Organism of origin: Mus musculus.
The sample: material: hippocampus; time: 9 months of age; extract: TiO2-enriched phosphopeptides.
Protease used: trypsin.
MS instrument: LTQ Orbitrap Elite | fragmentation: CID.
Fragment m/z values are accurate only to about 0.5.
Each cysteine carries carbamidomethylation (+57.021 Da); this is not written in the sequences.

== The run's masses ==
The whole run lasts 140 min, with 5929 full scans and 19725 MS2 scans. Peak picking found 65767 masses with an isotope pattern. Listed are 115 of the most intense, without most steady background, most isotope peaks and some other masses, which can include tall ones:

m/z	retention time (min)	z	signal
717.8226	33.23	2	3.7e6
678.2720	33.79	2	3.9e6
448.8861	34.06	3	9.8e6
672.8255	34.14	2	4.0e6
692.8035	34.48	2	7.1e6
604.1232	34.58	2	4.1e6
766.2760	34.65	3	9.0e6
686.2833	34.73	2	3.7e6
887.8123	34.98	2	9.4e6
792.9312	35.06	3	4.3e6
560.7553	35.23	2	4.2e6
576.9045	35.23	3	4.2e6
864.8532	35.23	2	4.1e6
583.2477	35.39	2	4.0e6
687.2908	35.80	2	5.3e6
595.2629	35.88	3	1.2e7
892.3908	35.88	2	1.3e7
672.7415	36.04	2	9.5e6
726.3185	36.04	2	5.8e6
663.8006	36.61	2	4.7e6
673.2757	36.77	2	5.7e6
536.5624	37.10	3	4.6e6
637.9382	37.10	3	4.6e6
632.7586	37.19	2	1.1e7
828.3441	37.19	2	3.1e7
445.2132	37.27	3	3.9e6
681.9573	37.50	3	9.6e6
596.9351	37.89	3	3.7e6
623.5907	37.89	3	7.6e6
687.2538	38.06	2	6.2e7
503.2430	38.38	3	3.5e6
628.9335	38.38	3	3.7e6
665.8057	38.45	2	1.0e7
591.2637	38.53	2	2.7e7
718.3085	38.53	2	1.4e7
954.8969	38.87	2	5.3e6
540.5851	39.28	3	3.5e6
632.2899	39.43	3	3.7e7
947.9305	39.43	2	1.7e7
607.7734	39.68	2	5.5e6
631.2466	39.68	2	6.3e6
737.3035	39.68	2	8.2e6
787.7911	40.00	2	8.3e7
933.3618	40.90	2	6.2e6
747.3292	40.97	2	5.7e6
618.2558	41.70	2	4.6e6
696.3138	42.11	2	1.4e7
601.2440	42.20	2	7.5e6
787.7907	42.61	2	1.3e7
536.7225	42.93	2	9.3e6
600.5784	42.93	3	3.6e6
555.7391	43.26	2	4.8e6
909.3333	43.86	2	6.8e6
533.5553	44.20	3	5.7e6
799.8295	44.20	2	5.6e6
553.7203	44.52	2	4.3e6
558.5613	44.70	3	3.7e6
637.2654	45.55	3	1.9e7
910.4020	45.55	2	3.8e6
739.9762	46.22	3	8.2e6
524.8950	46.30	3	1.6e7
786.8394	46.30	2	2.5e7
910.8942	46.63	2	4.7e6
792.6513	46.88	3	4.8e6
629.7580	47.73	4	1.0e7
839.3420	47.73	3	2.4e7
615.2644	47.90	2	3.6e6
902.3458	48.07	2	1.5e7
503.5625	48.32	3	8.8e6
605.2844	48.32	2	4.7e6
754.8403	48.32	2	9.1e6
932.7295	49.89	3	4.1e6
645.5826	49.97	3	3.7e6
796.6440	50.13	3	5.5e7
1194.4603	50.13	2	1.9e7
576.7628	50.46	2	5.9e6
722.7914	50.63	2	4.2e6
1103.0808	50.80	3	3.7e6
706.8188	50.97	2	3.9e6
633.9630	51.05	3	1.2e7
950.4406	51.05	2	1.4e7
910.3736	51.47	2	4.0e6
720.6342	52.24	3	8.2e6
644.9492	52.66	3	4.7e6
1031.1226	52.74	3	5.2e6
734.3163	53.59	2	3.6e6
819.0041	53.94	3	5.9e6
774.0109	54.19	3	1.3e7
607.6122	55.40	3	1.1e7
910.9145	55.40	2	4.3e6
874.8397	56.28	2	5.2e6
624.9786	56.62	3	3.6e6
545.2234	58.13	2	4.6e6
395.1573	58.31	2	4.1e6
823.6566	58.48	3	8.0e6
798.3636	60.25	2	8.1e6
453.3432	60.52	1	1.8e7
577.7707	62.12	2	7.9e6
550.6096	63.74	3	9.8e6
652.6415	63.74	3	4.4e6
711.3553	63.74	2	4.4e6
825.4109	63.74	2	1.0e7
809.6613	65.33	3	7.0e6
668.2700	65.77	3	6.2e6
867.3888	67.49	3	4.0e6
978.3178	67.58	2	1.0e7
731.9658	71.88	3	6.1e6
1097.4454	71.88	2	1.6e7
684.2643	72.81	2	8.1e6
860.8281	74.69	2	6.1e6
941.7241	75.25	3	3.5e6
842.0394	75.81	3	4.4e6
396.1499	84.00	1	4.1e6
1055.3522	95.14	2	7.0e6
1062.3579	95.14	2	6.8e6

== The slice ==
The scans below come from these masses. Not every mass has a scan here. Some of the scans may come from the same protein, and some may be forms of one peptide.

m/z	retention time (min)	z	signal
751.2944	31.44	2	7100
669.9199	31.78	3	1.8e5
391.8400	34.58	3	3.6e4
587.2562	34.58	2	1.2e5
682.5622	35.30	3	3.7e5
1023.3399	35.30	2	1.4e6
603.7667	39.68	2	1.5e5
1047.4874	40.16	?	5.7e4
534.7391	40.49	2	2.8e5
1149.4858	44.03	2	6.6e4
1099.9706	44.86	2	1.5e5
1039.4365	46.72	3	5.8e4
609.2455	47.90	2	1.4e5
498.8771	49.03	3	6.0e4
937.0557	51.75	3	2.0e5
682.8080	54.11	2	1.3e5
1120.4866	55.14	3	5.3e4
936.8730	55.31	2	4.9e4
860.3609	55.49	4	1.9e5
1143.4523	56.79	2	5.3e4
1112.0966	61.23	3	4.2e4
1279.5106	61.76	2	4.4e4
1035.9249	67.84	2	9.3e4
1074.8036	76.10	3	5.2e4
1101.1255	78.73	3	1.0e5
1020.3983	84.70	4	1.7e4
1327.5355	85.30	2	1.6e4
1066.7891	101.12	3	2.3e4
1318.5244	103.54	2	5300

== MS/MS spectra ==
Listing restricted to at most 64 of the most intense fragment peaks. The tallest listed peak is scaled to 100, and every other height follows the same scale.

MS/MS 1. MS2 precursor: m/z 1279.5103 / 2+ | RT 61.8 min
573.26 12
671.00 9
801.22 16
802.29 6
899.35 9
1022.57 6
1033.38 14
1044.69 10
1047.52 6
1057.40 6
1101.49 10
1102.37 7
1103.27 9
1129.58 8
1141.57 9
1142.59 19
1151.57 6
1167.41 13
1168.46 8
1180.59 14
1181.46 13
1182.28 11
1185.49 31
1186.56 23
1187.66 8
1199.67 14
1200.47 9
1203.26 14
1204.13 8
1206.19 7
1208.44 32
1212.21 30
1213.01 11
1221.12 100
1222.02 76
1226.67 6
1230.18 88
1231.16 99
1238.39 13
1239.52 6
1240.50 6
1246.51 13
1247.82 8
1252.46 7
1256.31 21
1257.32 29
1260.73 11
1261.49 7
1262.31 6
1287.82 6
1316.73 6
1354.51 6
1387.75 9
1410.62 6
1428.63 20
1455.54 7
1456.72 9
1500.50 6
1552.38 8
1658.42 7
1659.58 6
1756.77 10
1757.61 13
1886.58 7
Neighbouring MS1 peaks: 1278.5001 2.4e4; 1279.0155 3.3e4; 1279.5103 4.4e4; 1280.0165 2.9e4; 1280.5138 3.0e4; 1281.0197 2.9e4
Interpreted peaks: 671.00 -> y5, 899.35 -> y7 +LD, 1057.40 -> y9 +SA, 1354.51 -> y12 +APE, 1455.54 -> y13 +T, 1756.77 -> y16 +GED, 801.22 -> b8, 1203.26 -> b12, 1500.50 -> b15 +APE, 1886.58 -> b19, 573.26 -> y5-H3PO4, 1185.49 -> y11-H3PO4, 1142.59 -> y21-H2O^2+, 1256.31 -> b13-H2O, 1246.51 -> a13, 1230.18 -> precursor-H3PO4^2+, 802.29 -> b8 iso1, 1204.13 -> b12 iso1, 1757.61 -> y16 iso1
Interpretation: TGPGEDEDGEDTAPESALDTS(ph)LDR as its M+1 isotope [low, 55%]; else TGPGEDEDGEDTAPESALDT(ph)SLDR as its M+1 isotope [very low, 35%]
Localization is not certain.

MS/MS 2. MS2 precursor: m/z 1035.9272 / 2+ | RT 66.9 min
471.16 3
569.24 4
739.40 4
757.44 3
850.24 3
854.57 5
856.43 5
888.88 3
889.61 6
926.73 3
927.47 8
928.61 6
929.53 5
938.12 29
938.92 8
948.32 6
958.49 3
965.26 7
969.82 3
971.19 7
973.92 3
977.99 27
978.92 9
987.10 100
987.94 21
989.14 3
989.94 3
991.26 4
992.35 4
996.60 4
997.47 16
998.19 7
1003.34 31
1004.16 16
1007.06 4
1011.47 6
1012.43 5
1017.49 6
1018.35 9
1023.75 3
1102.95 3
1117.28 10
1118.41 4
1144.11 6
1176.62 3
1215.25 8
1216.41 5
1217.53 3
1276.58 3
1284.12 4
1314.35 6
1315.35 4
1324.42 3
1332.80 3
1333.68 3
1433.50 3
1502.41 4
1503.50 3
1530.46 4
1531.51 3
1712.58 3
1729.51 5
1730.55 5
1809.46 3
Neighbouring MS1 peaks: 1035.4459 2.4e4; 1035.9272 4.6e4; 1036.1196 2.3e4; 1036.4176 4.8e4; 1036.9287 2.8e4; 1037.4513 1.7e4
Interpreted peaks: 569.24 -> y5, 1215.25 -> y10, 1314.35 -> y11 +V, 1530.46 -> y13 +SE, 856.43 -> b8, 927.47 -> b9 +A, 1502.41 -> b13, 471.16 -> y5-H3PO4, 1117.28 -> y10-H3PO4, 739.40 -> b7-H2O, 1276.58 -> b12-H3PO4, 1729.51 -> b16-H3PO4, 1809.46 -> b16-H2O, 987.10 -> precursor-H3PO4^2+, 928.61 -> b9 iso1, 1118.41 -> y10-H3PO4 iso1, 1315.35 -> y11 iso1, 1503.50 -> b13 iso1, 1531.51 -> y13 iso1, 1730.55 -> b16-H3PO4 iso1
Interpretation: VEQALSEVAS(ph)S(ph)LQS(ph)SAPK [low, 40%]; else VEQALSEVAS(ph)S(ph)LQSS(ph)APK [low, 40%]
Localization is not certain.

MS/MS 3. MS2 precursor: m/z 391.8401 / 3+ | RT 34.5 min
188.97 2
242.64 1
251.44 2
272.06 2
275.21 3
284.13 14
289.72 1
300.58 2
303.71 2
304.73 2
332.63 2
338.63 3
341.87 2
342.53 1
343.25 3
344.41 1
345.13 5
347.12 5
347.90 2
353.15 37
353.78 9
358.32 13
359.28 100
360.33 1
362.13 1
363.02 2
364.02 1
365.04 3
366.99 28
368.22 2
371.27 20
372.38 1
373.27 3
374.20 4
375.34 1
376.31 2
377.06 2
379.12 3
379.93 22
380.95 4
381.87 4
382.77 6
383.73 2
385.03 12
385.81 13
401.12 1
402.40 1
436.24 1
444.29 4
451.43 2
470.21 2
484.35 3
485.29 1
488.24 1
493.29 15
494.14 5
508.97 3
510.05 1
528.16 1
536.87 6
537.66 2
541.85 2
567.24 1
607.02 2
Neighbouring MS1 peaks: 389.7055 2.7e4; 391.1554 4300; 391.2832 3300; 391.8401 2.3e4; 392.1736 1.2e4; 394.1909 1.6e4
Interpreted peaks: 272.06 -> y2 +PR, 373.27 -> y3 +T, 284.13 -> y5^2+ +PP, 493.29 -> y8^2+ +NHS(ph), 536.87 -> y9^2+ +S, 358.32 -> y9^3+, 188.97 -> b2 +TS, 444.29 -> y8-H3PO4^2+, 303.71 -> b6-H3PO4^2+, 359.28 -> precursor-H3PO4^3+, 385.81 -> precursor-H2O^3+
Interpretation: TSNHS(ph)PPTPR [high, 98%]

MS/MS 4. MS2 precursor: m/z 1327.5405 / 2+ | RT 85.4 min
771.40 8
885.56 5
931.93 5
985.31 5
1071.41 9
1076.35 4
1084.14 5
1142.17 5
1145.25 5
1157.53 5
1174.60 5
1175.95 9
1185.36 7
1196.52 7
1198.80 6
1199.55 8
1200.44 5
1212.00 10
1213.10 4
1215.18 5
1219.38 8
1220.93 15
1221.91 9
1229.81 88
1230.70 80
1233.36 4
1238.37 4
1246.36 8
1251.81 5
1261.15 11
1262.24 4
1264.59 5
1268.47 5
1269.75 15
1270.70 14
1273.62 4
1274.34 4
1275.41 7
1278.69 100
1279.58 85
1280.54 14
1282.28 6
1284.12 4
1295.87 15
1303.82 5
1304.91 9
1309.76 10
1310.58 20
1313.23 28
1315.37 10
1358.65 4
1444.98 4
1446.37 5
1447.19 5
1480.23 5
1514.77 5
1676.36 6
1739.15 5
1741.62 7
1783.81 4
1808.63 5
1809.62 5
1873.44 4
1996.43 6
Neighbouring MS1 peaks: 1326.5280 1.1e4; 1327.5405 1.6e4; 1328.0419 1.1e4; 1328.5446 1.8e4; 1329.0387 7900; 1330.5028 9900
Interpreted peaks: 771.40 -> y7, 885.56 -> y8 +N, 1071.41 -> y9 +W, 1199.55 -> y10 +Q, 1741.62 -> a14, 1278.69 -> precursor-H3PO4^2+, 1200.44 -> y10 iso1
Interpretation: T(ph)SALLFSS(ph)DEEDQWNIADSHTK [very low, 20%]; else TSALLFS(ph)S(ph)DEEDQWNIADSHTK [very low, 15%]; else T(ph)SALLFS(ph)SDEEDQWNIADSHTK [very low, 15%]; else T(ph)S(ph)ALLFSSDEEDQWNIADSHTK [very low, 10%]
Localization is not certain.

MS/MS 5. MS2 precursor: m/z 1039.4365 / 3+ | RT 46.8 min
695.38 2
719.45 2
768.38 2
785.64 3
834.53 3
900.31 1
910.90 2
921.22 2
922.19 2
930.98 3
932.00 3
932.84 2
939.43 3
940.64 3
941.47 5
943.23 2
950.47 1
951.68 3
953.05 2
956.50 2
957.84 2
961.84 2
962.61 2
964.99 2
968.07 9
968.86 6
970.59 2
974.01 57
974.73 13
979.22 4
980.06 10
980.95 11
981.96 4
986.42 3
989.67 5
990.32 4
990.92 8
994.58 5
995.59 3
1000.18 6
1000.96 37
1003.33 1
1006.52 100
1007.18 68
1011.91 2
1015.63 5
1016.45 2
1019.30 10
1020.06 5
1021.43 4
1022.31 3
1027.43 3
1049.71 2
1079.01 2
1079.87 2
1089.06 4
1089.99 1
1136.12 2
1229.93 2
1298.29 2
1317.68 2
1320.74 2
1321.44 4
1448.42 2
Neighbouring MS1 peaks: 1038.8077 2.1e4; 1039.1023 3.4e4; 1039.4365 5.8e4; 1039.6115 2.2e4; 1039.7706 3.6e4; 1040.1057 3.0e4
Interpreted peaks: 939.43 -> y8, 834.53 -> y14^2+, 941.47 -> y16^2+ +VD, 785.64 -> y14-H3PO4^2+, 1006.52 -> precursor-H3PO4^3+
Interpretation: WTEGGGHS(ph)REGVDDQESLRPSNQQAS(ph)K as its M+1 isotope [very low, 15%]; else WT(ph)EGGGHSREGVDDQESLRPSNQQAS(ph)K as its M+1 isotope [very low, 15%]; else WTEGGGHS(ph)REGVDDQESLRPS(ph)NQQASK as its M+1 isotope [very low, 10%]; else WT(ph)EGGGHSREGVDDQESLRPS(ph)NQQASK as its M+1 isotope [very low, 10%]
Localization is not certain.

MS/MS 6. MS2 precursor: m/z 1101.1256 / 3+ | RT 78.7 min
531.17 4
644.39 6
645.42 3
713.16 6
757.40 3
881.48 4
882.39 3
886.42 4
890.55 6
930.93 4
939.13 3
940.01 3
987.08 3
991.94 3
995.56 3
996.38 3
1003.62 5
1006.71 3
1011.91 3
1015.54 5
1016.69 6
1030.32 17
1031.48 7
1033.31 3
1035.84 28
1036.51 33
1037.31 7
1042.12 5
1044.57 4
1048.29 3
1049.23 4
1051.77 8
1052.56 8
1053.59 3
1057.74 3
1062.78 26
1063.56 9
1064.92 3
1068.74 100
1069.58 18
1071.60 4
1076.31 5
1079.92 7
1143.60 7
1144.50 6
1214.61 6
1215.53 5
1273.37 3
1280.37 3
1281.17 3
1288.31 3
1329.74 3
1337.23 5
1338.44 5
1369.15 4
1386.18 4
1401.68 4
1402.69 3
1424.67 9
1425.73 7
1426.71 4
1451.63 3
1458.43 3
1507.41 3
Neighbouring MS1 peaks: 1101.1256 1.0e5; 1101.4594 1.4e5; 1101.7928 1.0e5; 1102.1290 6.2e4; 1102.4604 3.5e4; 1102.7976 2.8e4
Interpreted peaks: nothing assigned
Interpretation: no peptide assigned

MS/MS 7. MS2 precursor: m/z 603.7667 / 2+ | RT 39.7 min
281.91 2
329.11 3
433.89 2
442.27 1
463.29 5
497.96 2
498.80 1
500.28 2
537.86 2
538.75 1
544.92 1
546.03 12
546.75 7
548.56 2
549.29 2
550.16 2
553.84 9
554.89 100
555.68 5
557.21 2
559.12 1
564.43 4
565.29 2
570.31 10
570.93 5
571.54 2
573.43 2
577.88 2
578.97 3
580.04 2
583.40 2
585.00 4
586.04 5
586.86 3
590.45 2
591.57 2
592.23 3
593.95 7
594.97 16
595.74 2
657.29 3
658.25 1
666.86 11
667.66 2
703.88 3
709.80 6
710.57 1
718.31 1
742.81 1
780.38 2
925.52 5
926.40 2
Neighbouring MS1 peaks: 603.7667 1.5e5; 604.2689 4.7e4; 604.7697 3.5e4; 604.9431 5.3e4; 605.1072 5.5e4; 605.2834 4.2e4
Interpreted peaks: 329.11 -> y3 +GPR, 657.29 -> y7, 925.52 -> y10 +PGN, 463.29 -> y10^2+, 546.75 -> y11^2+ +S(ph), 281.91 -> b2 +NS(ph), 550.16 -> b5 +PGN, 780.38 -> b9-H3PO4, 554.89 -> precursor-H3PO4^2+, 594.97 -> precursor-H2O^2+, 658.25 -> y7 iso1, 926.40 -> y10 iso1
Interpretation: NS(ph)PGNGSALGPR [fairly high, 90%]

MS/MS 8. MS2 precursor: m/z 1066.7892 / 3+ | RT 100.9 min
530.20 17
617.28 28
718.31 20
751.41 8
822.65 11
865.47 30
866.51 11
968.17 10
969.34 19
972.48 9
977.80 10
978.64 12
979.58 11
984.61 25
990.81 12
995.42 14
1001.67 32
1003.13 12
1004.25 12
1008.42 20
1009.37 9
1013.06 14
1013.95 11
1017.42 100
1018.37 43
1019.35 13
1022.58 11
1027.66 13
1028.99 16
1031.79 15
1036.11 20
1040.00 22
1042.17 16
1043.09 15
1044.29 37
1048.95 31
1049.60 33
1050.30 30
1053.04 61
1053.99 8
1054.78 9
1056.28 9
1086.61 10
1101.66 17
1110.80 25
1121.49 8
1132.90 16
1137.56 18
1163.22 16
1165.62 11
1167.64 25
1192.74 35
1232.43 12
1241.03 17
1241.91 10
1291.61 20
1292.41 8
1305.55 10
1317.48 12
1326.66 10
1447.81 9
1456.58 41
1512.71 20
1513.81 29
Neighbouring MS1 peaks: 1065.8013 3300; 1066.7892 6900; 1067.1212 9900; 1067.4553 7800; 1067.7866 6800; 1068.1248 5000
Interpreted peaks: 530.20 -> y4, 617.28 -> y5 +S, 718.31 -> y6 +T, 865.47 -> y7 +F, 978.64 -> y8 +L, 972.48 -> b8, 1004.25 -> b17^2+, 1040.00 -> b18^2+ +A, 1110.80 -> b20^2+ +AA, 1167.64 -> b21^2+ +L, 1241.03 -> b22^2+ +F, 1291.61 -> b23^2+ +T, 1512.71 -> b27^2+, 995.42 -> b17-H2O^2+, 990.81 -> b18-H3PO4^2+, 1049.60 -> y9 or y19^2+, 1456.58 -> b26^2+ or b12-H2O, 866.51 -> y7 iso1
Interpretation: VYQTS(ph)PTDEDEEDDESSAAALFTSELLR [medium, 70%]; else VYQT(ph)SPTDEDEEDDESSAAALFTSELLR [very low, 10%]; else VYQTSPT(ph)DEDEEDDESSAAALFTSELLR [very low, 5%]
Localization is not certain.

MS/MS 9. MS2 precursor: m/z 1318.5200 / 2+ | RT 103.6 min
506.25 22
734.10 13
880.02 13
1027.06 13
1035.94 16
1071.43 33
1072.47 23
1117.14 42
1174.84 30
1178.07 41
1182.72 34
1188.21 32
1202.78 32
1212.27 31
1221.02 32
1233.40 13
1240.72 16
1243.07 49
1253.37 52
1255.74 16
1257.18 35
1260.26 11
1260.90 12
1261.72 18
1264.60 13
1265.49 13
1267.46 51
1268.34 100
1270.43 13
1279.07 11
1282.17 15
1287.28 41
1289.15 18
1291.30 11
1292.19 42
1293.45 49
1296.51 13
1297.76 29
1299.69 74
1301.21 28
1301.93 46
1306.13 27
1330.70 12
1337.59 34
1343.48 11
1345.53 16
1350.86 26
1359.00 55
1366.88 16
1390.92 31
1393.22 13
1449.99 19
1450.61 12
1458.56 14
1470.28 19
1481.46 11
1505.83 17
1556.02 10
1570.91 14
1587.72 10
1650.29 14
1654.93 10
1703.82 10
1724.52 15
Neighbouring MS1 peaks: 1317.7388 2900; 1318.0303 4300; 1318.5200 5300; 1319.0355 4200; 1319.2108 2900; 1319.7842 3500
Interpreted peaks: nothing assigned
Interpretation: unassigned

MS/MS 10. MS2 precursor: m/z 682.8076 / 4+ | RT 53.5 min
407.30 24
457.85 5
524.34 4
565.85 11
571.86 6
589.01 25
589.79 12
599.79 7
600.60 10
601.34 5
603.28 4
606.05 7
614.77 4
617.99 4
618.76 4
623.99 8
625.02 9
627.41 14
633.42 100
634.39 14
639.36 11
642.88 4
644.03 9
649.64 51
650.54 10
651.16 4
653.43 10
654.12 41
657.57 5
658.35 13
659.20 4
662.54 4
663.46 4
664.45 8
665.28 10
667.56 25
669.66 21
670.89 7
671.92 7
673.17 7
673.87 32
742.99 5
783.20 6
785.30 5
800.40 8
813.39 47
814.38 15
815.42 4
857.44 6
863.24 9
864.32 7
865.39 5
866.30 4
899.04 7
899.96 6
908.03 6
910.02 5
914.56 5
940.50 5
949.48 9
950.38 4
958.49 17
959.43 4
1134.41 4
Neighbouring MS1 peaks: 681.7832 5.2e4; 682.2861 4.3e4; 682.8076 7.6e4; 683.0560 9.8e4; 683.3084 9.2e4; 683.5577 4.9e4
Interpreted peaks: 603.28 -> y5, 813.39 -> y7 +PL, 407.30 -> y7^2+, 914.56 -> y8 +T, 742.99 -> y13^2+, 565.85 -> b10^2+, 857.44 -> b15^2+, 908.03 -> b16^2+ +T, 958.49 -> b17^2+ +T, 949.48 -> b17-H2O^2+, 658.35 -> precursor-H3PO4^4+, 814.38 -> y7 iso1
Interpretation: ITNHEDGS(ph)PVNEPNETTPLTEPEK [fairly high, 85%]; else IT(ph)NHEDGSPVNEPNETTPLTEPEK [very low, 5%]
Localization is not certain.

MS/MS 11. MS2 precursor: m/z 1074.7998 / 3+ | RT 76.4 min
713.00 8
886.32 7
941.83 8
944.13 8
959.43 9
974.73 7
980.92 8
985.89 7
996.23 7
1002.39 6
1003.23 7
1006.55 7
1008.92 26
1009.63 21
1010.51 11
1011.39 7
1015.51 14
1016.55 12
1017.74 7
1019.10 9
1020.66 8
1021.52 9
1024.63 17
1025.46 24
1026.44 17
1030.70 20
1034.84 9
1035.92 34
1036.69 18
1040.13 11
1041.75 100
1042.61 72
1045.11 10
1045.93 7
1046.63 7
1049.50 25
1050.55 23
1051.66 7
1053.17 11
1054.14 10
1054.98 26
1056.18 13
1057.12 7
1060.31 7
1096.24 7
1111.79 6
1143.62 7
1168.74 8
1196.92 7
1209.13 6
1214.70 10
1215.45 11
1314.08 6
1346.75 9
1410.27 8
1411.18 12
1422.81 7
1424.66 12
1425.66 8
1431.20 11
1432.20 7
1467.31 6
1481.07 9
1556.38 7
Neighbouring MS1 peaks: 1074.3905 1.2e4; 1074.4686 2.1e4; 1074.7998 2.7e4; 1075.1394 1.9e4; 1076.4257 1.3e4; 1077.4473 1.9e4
Interpreted peaks: 886.32 -> y7, 1015.51 -> y8 +E, 1143.62 -> y9 +Q, 1214.70 -> y10 +A, 1424.66 -> y12 +PL, 713.00 -> y12^2+, 1008.92 -> y17^2+, 1019.10 -> y26^3+, 1040.13 -> b18^2+, 1467.31 -> b25^2+, 1054.98 -> b19-H3PO4^2+, 1041.75 -> precursor-H3PO4^3+, 1425.66 -> y12 iso1
Interpretation: S(ph)VVNS(ph)PHHSTQSDTCPLAQEEILEINR as its M+1 isotope [very low, 15%]; else SVVNS(ph)PHHS(ph)TQSDTCPLAQEEILEINR as its M+1 isotope [very low, 15%]; else SVVNS(ph)PHHSTQS(ph)DTCPLAQEEILEINR as its M+1 isotope [very low, 15%]; else SVVNS(ph)PHHST(ph)QSDTCPLAQEEILEINR as its M+1 isotope [very low, 10%]
Localization is not certain.

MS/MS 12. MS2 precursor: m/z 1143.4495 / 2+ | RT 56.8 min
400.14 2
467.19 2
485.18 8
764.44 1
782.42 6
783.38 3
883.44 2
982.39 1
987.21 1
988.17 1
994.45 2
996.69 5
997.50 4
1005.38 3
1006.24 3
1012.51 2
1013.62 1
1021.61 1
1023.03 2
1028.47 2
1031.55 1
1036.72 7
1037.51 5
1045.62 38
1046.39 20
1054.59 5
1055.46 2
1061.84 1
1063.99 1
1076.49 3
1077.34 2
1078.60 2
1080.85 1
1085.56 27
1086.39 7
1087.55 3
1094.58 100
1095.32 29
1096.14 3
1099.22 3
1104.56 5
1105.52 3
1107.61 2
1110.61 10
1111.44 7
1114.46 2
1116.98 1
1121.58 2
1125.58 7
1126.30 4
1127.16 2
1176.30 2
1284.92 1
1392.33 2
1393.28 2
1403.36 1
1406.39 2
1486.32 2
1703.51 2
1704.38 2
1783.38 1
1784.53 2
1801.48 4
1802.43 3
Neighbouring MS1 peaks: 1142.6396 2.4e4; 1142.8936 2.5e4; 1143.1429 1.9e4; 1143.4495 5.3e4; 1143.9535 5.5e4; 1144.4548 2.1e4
Interpreted peaks: 485.18 -> y4, 782.42 -> y7 +PTV, 883.44 -> y8 +T, 1012.51 -> y9 +E, 1801.48 -> b14, 1110.61 -> y10-NH3, 1176.30 -> b9-H3PO4, 1406.39 -> b11-H3PO4, 1703.51 -> b14-H3PO4, 1094.58 -> precursor-H3PO4^2+, 783.38 -> y7 iso1, 1013.62 -> y9 iso1, 1111.44 -> y10-NH3 iso1, 1704.38 -> b14-H3PO4 iso1, 1802.43 -> b14 iso1
Interpretation: KRDS(ph)ES(ph)ES(ph)DETPTVPQLK [medium, 75%]

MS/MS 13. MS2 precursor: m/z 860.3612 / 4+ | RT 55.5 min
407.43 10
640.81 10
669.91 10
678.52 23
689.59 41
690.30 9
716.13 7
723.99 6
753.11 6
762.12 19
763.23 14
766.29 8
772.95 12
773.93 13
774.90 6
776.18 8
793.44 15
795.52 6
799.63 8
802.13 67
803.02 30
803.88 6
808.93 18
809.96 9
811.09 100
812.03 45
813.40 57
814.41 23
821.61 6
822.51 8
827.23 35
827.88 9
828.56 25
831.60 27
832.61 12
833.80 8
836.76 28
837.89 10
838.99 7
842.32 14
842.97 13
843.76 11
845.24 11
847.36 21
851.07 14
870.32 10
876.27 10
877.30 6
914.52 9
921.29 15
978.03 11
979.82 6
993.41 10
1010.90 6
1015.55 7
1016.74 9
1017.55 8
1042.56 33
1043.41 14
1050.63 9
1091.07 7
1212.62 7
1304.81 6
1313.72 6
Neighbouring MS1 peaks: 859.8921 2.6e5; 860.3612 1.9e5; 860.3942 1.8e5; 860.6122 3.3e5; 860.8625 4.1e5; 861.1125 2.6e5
Interpreted peaks: 813.40 -> y7, 407.43 -> y7^2+, 914.52 -> y8 +T, 1015.55 -> y9 +T, 678.52 -> y12^2+ +PNE, 921.29 -> b15^2+, 978.03 -> b16^2+ +N, 1042.56 -> b17^2+ +E, 1091.07 -> b18^2+ +P, 1212.62 -> b20^2+ +NE, 808.93 -> b20^3+, 876.27 -> b22^3+ +TT, 795.52 -> y7-H2O, 827.23 -> b7-H3PO4, 690.30 -> b12-H3PO4^2+, 773.93 -> b13-H3PO4^2+, 822.51 -> b14-H3PO4^2+, 993.41 -> b17-H3PO4^2+, 776.18 -> b20-H3PO4^3+, 814.41 -> y7 iso1
Interpretation: TEDERIT(ph)NHEDGS(ph)PVNEPNETTPLTEPEK [low, 50%]; else T(ph)EDERITNHEDGS(ph)PVNEPNETTPLTEPEK [low, 40%]
Localization is not certain.

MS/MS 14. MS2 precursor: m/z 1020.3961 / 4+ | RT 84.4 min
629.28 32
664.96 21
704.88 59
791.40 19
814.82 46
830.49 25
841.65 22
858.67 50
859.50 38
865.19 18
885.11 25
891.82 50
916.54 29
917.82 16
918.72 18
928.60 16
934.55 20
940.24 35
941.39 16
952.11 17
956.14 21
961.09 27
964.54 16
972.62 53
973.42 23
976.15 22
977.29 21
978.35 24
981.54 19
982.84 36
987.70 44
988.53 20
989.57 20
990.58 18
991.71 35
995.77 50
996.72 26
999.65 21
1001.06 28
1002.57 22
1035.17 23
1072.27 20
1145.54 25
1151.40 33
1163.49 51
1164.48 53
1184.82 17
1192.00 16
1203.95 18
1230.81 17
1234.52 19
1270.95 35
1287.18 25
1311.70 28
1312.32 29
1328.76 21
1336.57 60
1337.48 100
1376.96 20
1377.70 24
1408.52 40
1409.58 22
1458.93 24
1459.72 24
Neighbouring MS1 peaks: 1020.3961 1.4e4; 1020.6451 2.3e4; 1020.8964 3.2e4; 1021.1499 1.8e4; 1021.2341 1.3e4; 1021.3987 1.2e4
Interpreted peaks: 830.49 -> y15^2+, 916.54 -> y17^2+ +DG, 952.11 -> y18^2+ +A, 1458.93 -> y28^2+, 629.28 -> b6, 978.35 -> b9 +DSF, 1163.49 -> b12 +GGA, 1145.54 -> b12-H2O
Interpretation: DAEEALDSFGGAPLDNSADDADADGPGDS(ph)GDGEDELEMTK [low, 60%]; else DAEEALDSFGGAPLDNS(ph)ADDADADGPGDSGDGEDELEMTK [very low, 20%]
Localization is not certain.

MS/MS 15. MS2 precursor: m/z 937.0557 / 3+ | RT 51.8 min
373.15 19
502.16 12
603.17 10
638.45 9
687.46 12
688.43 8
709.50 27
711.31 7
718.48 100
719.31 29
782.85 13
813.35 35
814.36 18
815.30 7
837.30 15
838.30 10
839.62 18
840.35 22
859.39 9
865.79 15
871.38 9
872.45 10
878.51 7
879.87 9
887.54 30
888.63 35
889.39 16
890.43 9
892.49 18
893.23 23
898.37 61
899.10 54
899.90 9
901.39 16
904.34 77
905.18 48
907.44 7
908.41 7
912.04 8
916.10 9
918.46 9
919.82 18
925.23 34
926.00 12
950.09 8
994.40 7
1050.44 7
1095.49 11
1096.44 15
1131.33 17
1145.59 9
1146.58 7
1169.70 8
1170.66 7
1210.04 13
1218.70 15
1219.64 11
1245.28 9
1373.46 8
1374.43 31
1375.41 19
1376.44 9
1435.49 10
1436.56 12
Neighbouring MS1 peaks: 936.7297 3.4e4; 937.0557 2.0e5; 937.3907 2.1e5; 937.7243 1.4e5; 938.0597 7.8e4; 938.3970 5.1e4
Interpreted peaks: 373.15 -> y3 +PEK, 502.16 -> y4 +E, 603.17 -> y5 +T, 813.35 -> y7 +PL, 994.40 -> y8 +T(ph), 1095.49 -> y9 +T, 1435.49 -> y12 +PNE, 718.48 -> y12^2+, 782.85 -> y13^2+ +E, 1373.46 -> b12, 687.46 -> b12^2+, 1218.70 -> b21^2+, 709.50 -> y12-H2O^2+, 638.45 -> b12-H3PO4^2+, 1169.70 -> b21-H3PO4^2+, 840.35 -> y14^2+ or y15-H3PO4^2+, 899.10 -> y23^3+ or b16-H2O^2+, 904.34 -> precursor-H3PO4^3+, 814.36 -> y7 iso1
Interpretation: ITNHEDGS(ph)PVNEPNETT(ph)PLTEPEK as its M+1 isotope [low, 50%]; else IT(ph)NHEDGSPVNEPNETT(ph)PLTEPEK as its M+1 isotope [very low, 15%]; else IT(ph)N(deam)HEDGSPVNEPNET(ph)TPLTEPEK [very low, 15%]

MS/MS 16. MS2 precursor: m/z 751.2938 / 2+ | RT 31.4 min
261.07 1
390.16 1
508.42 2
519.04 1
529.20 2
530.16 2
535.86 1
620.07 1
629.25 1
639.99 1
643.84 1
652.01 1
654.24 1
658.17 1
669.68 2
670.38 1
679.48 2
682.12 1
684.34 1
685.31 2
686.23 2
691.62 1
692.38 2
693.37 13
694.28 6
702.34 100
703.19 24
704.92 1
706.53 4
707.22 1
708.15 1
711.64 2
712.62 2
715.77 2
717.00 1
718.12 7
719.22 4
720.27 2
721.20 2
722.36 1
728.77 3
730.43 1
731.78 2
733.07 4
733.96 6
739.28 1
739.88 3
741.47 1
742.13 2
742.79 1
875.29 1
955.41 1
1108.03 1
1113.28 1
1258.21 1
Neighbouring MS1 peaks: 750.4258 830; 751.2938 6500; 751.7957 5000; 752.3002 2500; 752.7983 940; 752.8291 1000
Interpreted peaks: 529.20 -> b5, 702.34 -> precursor-H3PO4^2+
Interpretation: GRAEDEGS(ph)TEEGGK [medium, 80%]; else GRAEDEGST(ph)EEGGK [very low, 20%]
Localization is not certain.

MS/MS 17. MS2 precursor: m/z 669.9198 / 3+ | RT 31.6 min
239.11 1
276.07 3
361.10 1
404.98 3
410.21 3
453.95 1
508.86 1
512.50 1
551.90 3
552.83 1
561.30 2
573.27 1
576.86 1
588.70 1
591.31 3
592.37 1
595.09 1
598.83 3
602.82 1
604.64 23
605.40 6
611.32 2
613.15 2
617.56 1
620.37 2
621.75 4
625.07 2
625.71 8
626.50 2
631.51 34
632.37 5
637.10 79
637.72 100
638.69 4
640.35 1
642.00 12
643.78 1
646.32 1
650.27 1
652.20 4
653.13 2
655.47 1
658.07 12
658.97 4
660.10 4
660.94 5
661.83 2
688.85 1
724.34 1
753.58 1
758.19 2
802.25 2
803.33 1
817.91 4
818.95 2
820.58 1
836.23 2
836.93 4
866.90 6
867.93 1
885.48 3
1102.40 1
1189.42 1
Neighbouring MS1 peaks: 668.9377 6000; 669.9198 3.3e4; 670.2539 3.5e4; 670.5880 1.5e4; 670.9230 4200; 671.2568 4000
Interpreted peaks: 276.07 -> y2 +TR, 591.31 -> y5 +GEE, 758.19 -> y6 +S(ph), 551.90 -> y9^2+ +SQE, 885.48 -> y14^2+, 410.21 -> b6^2+, 561.30 -> b9^2+ +SSQ, 625.71 -> b10^2+ +E, 866.90 -> b14^2+, 836.23 -> y14-H3PO4^2+, 817.91 -> b14-H3PO4^2+, 637.72 -> precursor-H3PO4^3+, 592.37 -> y5 iso1
Interpretation: THS(ph)REQSSQES(ph)GEETR [medium, 75%]; else THSREQS(ph)SQES(ph)GEETR [very low, 20%]
Localization is not certain.

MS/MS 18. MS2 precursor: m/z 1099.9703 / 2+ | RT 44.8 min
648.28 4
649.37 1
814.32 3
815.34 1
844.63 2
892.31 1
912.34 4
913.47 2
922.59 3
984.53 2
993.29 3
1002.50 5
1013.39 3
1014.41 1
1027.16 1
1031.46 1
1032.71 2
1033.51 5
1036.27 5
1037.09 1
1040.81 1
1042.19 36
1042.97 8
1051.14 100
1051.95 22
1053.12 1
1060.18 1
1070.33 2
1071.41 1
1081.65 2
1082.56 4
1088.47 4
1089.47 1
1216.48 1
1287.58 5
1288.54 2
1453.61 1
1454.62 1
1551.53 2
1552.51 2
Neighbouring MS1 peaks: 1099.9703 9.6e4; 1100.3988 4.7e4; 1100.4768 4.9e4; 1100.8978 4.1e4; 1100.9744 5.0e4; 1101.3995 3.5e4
Interpreted peaks: 648.28 -> y6, 1088.47 -> y10, 1287.58 -> y13 +AGA, 912.34 -> b7, 1551.53 -> b14, 922.59 -> y18-H3PO4^2+, 814.32 -> b7-H3PO4, 1013.39 -> b10-H3PO4, 1453.61 -> b14-H3PO4, 1051.14 -> precursor-H3PO4^2+, 649.37 -> y6 iso1, 815.34 -> b7-H3PO4 iso1, 913.47 -> b7 iso1, 1014.41 -> b10-H3PO4 iso1, 1089.47 -> y10 iso1, 1288.54 -> y13 iso1, 1454.62 -> b14-H3PO4 iso1, 1552.51 -> b14 iso1
Interpretation: WASS(ph)REDAGAPVEDSQGQTK [low, 45%]; else WAS(ph)SREDAGAPVEDSQGQTK [low, 45%]
Localization is not certain.

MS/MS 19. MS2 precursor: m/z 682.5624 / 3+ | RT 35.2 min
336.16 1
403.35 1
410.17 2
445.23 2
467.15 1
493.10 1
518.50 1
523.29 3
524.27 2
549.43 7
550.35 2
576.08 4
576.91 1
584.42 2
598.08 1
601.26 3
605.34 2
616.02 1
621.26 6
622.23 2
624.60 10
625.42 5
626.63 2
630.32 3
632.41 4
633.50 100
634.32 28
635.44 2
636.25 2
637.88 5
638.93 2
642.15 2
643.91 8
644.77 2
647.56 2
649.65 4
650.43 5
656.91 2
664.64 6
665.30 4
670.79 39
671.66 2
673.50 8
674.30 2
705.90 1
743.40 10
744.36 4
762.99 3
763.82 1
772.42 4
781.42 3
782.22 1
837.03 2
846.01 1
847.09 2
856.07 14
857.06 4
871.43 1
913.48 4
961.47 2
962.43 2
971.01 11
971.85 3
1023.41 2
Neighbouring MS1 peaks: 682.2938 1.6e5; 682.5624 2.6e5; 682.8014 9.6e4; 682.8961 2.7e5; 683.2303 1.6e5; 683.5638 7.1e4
Interpreted peaks: 781.42 -> y14^2+, 762.99 -> b13^2+, 856.07 -> b15^2+ +GE, 913.48 -> b16^2+ +D, 971.01 -> b17^2+ +D, 621.26 -> b11-H3PO4^2+, 656.91 -> b12-H3PO4^2+
Interpretation: EPEEGEDDRDS(ph)ANGEDDS [high, 99%]

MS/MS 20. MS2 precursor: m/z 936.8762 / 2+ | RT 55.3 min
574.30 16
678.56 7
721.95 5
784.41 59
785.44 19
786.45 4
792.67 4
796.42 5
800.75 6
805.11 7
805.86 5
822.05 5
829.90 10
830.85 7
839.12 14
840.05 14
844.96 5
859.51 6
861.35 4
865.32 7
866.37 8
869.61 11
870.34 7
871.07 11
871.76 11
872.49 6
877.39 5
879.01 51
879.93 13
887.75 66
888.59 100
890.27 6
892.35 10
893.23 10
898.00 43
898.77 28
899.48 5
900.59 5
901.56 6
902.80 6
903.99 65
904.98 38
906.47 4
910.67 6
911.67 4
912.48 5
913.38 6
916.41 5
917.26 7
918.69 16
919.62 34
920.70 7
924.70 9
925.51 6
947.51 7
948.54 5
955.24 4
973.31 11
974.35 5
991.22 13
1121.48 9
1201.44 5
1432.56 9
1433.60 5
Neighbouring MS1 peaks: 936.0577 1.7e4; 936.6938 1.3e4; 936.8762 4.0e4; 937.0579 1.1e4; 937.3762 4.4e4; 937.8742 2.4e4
Interpreted peaks: 574.30 -> y6, 784.41 -> y8 +PI, 947.51 -> y9 +Y, 1121.48 -> y11 +SS, 1432.56 -> y14 +GSS(ph), 839.12 -> b8, 991.22 -> b10-H3PO4, 1201.44 -> b12-H3PO4, 887.75 -> precursor-H3PO4^2+, 785.44 -> y8 iso1, 948.54 -> y9 iso1
Interpretation: S(ph)SSVGSS(ph)SSYPISSAGPR [very low, 20%]; else S(ph)SSVGS(ph)SSSYPISSAGPR [very low, 10%]; else SSS(ph)VGSS(ph)SSYPISSAGPR [very low, 10%]; else S(ph)SSVGSSS(ph)SYPISSAGPR [very low, 5%]
Localization is not certain.

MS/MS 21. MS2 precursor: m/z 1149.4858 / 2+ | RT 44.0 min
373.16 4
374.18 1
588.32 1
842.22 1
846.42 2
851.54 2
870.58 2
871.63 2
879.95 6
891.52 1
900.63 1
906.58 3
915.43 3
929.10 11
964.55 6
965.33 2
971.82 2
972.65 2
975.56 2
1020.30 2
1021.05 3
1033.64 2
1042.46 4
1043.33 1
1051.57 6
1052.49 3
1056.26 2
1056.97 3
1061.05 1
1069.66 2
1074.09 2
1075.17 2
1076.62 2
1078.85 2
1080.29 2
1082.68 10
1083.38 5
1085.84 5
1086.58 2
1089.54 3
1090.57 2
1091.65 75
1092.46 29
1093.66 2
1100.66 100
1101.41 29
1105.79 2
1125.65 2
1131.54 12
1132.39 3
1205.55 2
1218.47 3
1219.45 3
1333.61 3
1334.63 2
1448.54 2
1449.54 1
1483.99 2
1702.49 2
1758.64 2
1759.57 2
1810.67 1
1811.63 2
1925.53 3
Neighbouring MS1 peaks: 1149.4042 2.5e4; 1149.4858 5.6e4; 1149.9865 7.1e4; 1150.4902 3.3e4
Interpreted peaks: 373.16 -> y3 +PEK, 588.32 -> y5 +SK, 846.42 -> y7 +EE, 1089.54 -> y9 +NE, 1218.47 -> y10 +E, 1333.61 -> y11 +D, 929.10 -> y16^2+, 964.55 -> y17^2+ +A, 1021.05 -> y18^2+ +L, 1056.26 -> y19^2+ +A, 1925.53 -> b18, 1758.64 -> y16-H3PO4, 879.95 -> y16-H3PO4^2+, 915.43 -> y17-H3PO4^2+, 1100.66 -> precursor-H3PO4^2+, 1090.57 -> y9 iso1, 1219.45 -> y10 iso1, 1334.63 -> y11 iso1, 1759.57 -> y16-H3PO4 iso1
Interpretation: VSALAGPS(ph)SDDENEEESKPEK [low, 55%]; else VSALAGPSS(ph)DDENEEESKPEK [low, 45%]
Localization is not certain.

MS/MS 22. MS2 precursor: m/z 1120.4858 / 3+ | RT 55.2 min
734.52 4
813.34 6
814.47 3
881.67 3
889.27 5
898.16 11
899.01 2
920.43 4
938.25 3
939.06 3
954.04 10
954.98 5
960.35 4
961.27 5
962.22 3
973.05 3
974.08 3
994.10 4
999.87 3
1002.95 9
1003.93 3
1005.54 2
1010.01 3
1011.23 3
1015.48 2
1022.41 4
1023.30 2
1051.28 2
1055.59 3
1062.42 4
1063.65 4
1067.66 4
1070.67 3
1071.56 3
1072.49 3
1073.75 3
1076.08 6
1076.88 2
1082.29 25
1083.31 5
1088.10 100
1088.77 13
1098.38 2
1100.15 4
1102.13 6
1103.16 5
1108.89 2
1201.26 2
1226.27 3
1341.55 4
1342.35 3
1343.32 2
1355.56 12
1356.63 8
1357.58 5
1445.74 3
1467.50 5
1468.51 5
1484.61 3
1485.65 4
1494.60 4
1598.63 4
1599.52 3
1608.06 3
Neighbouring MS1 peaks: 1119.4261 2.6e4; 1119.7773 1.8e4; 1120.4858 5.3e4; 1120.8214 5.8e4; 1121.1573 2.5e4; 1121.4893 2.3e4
Interpreted peaks: 813.34 -> y7, 1015.48 -> y9 +TT, 1355.56 -> y12 +PNE, 1484.61 -> y13 +E, 1598.63 -> y14 +N, 898.16 -> y16^2+ +PV, 1010.01 -> y18^2+ +GS(ph), 960.35 -> b8, 1341.55 -> b11 +HED, 1002.95 -> b17^2+, 954.04 -> b17-H3PO4^2+, 1088.10 -> precursor-H3PO4^3+, 814.47 -> y7 iso1, 1342.35 -> b11 iso1, 1356.63 -> y12 iso1, 1599.52 -> y14 iso1
Interpretation: TEDERITN(deam)HEDGS(ph)PVNEPNETTPLTEPEK [medium, 80%]

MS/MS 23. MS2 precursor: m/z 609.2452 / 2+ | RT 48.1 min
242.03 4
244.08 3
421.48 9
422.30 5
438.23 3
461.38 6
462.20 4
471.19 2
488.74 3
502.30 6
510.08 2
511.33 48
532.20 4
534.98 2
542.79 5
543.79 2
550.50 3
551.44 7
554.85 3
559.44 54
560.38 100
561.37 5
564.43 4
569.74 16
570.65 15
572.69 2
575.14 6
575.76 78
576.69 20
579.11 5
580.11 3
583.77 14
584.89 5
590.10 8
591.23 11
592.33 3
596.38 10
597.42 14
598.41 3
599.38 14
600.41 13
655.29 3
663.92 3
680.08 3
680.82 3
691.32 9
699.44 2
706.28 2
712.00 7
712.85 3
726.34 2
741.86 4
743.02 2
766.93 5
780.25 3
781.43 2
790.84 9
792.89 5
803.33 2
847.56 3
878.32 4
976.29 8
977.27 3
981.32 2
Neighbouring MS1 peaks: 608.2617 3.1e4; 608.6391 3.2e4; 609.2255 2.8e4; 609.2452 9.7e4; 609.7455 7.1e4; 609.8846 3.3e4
Interpreted peaks: 780.25 -> y6, 976.29 -> y8 +PV, 242.03 -> b3 +GPS, 438.23 -> b5 +PV, 596.38 -> y5-NH3, 878.32 -> y8-H3PO4, 803.33 -> b8-H3PO4, 560.38 -> precursor-H3PO4^2+, 977.27 -> y8 iso1
Interpretation: GPSPVS(ph)S(ph)EGIK [high, 98%]

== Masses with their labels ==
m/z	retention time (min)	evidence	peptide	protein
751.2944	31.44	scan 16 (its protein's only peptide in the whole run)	GRAEDEGS(ph)TEEGGK (site uncertain)	Tceal5 (rests on one peptide)
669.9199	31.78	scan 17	THS(ph)REQSSQES(ph)GEETR (site uncertain)	Chgb
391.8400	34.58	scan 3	TSNHS(ph)PPTPR	Rims2
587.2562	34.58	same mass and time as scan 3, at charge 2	TSNHS(ph)PPTPR	Rims2
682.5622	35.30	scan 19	EPEEGEDDRDS(ph)ANGEDDS	Hnrnpc
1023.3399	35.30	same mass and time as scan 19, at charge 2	EPEEGEDDRDS(ph)ANGEDDS	Hnrnpc
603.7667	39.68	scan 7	NS(ph)PGNGSALGPR	Tnik
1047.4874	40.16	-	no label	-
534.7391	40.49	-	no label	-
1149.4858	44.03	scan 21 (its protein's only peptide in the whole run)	VSALAGPS(ph)SDDENEEESKPEK (site uncertain)	Hectd1 (rests on one peptide)
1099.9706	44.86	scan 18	WASS(ph)REDAGAPVEDSQGQTK (site uncertain)	Chgb
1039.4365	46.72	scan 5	WTEGGGHS(ph)REGVDDQESLRPSNQQAS(ph)K as its M+1 isotope (only a guess)	Chgb, if the peptide is right
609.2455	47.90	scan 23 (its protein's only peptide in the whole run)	GPSPVS(ph)S(ph)EGIK	Slc12a5 (rests on one peptide)
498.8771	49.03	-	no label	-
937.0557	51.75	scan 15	ITNHEDGS(ph)PVNEPNETT(ph)PLTEPEK as its M+1 isotope (uncertain)	Ncam2, if the peptide is right
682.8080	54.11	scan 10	ITNHEDGS(ph)PVNEPNETTPLTEPEK (site uncertain)	Ncam2
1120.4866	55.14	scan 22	TEDERITN(deam)HEDGS(ph)PVNEPNETTPLTEPEK (uncertain)	Ncam2, if the peptide is right
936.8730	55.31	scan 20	S(ph)SSVGSS(ph)SSYPISSAGPR (only a guess)	Plec, if the peptide is right
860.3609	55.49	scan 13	TEDERIT(ph)NHEDGS(ph)PVNEPNETTPLTEPEK (site uncertain)	Ncam2
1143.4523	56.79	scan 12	KRDS(ph)ES(ph)ES(ph)DETPTVPQLK (uncertain)	Dkc1, if the peptide is right
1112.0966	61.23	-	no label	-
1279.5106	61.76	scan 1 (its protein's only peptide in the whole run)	TGPGEDEDGEDTAPESALDTS(ph)LDR as its M+1 isotope (site uncertain)	Inf2 (rests on one peptide)
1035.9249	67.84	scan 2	VEQALSEVAS(ph)S(ph)LQS(ph)SAPK (site uncertain)	Ttc7b
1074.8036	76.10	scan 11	S(ph)VVNS(ph)PHHSTQSDTCPLAQEEILEINR as its M+1 isotope (only a guess)	Kcnc1, if the peptide is right
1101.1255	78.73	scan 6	no label	-
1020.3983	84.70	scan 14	DAEEALDSFGGAPLDNSADDADADGPGDS(ph)GDGEDELEMTK (site uncertain)	Kcnc1
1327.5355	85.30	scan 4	T(ph)SALLFSS(ph)DEEDQWNIADSHTK (only a guess)	Washc2, if the peptide is right
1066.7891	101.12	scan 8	VYQTS(ph)PTDEDEEDDESSAAALFTSELLR (site uncertain)	Tnik
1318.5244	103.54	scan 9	no label	-

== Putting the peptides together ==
- Scans 7 and 8: 2 peptides of Traf2 and NCK-interacting protein kinase (Tnik, P83510). These scans cover residues 658-669 and 944-971 of its 1323 residues.
- Scans 10 and 13: 2 peptides of Neural cell adhesion molecule 2 (Ncam2, O35136). These scans cover residues 774-802 of its 837 residues. Scans 15 and 22 may belong here too.
- Scans 17 and 18: 2 peptides of Secretogranin-1 (Chgb, P16014). These scans cover residues 97-116 and 227-242 of its 677 residues. Scan 5 may belong here too.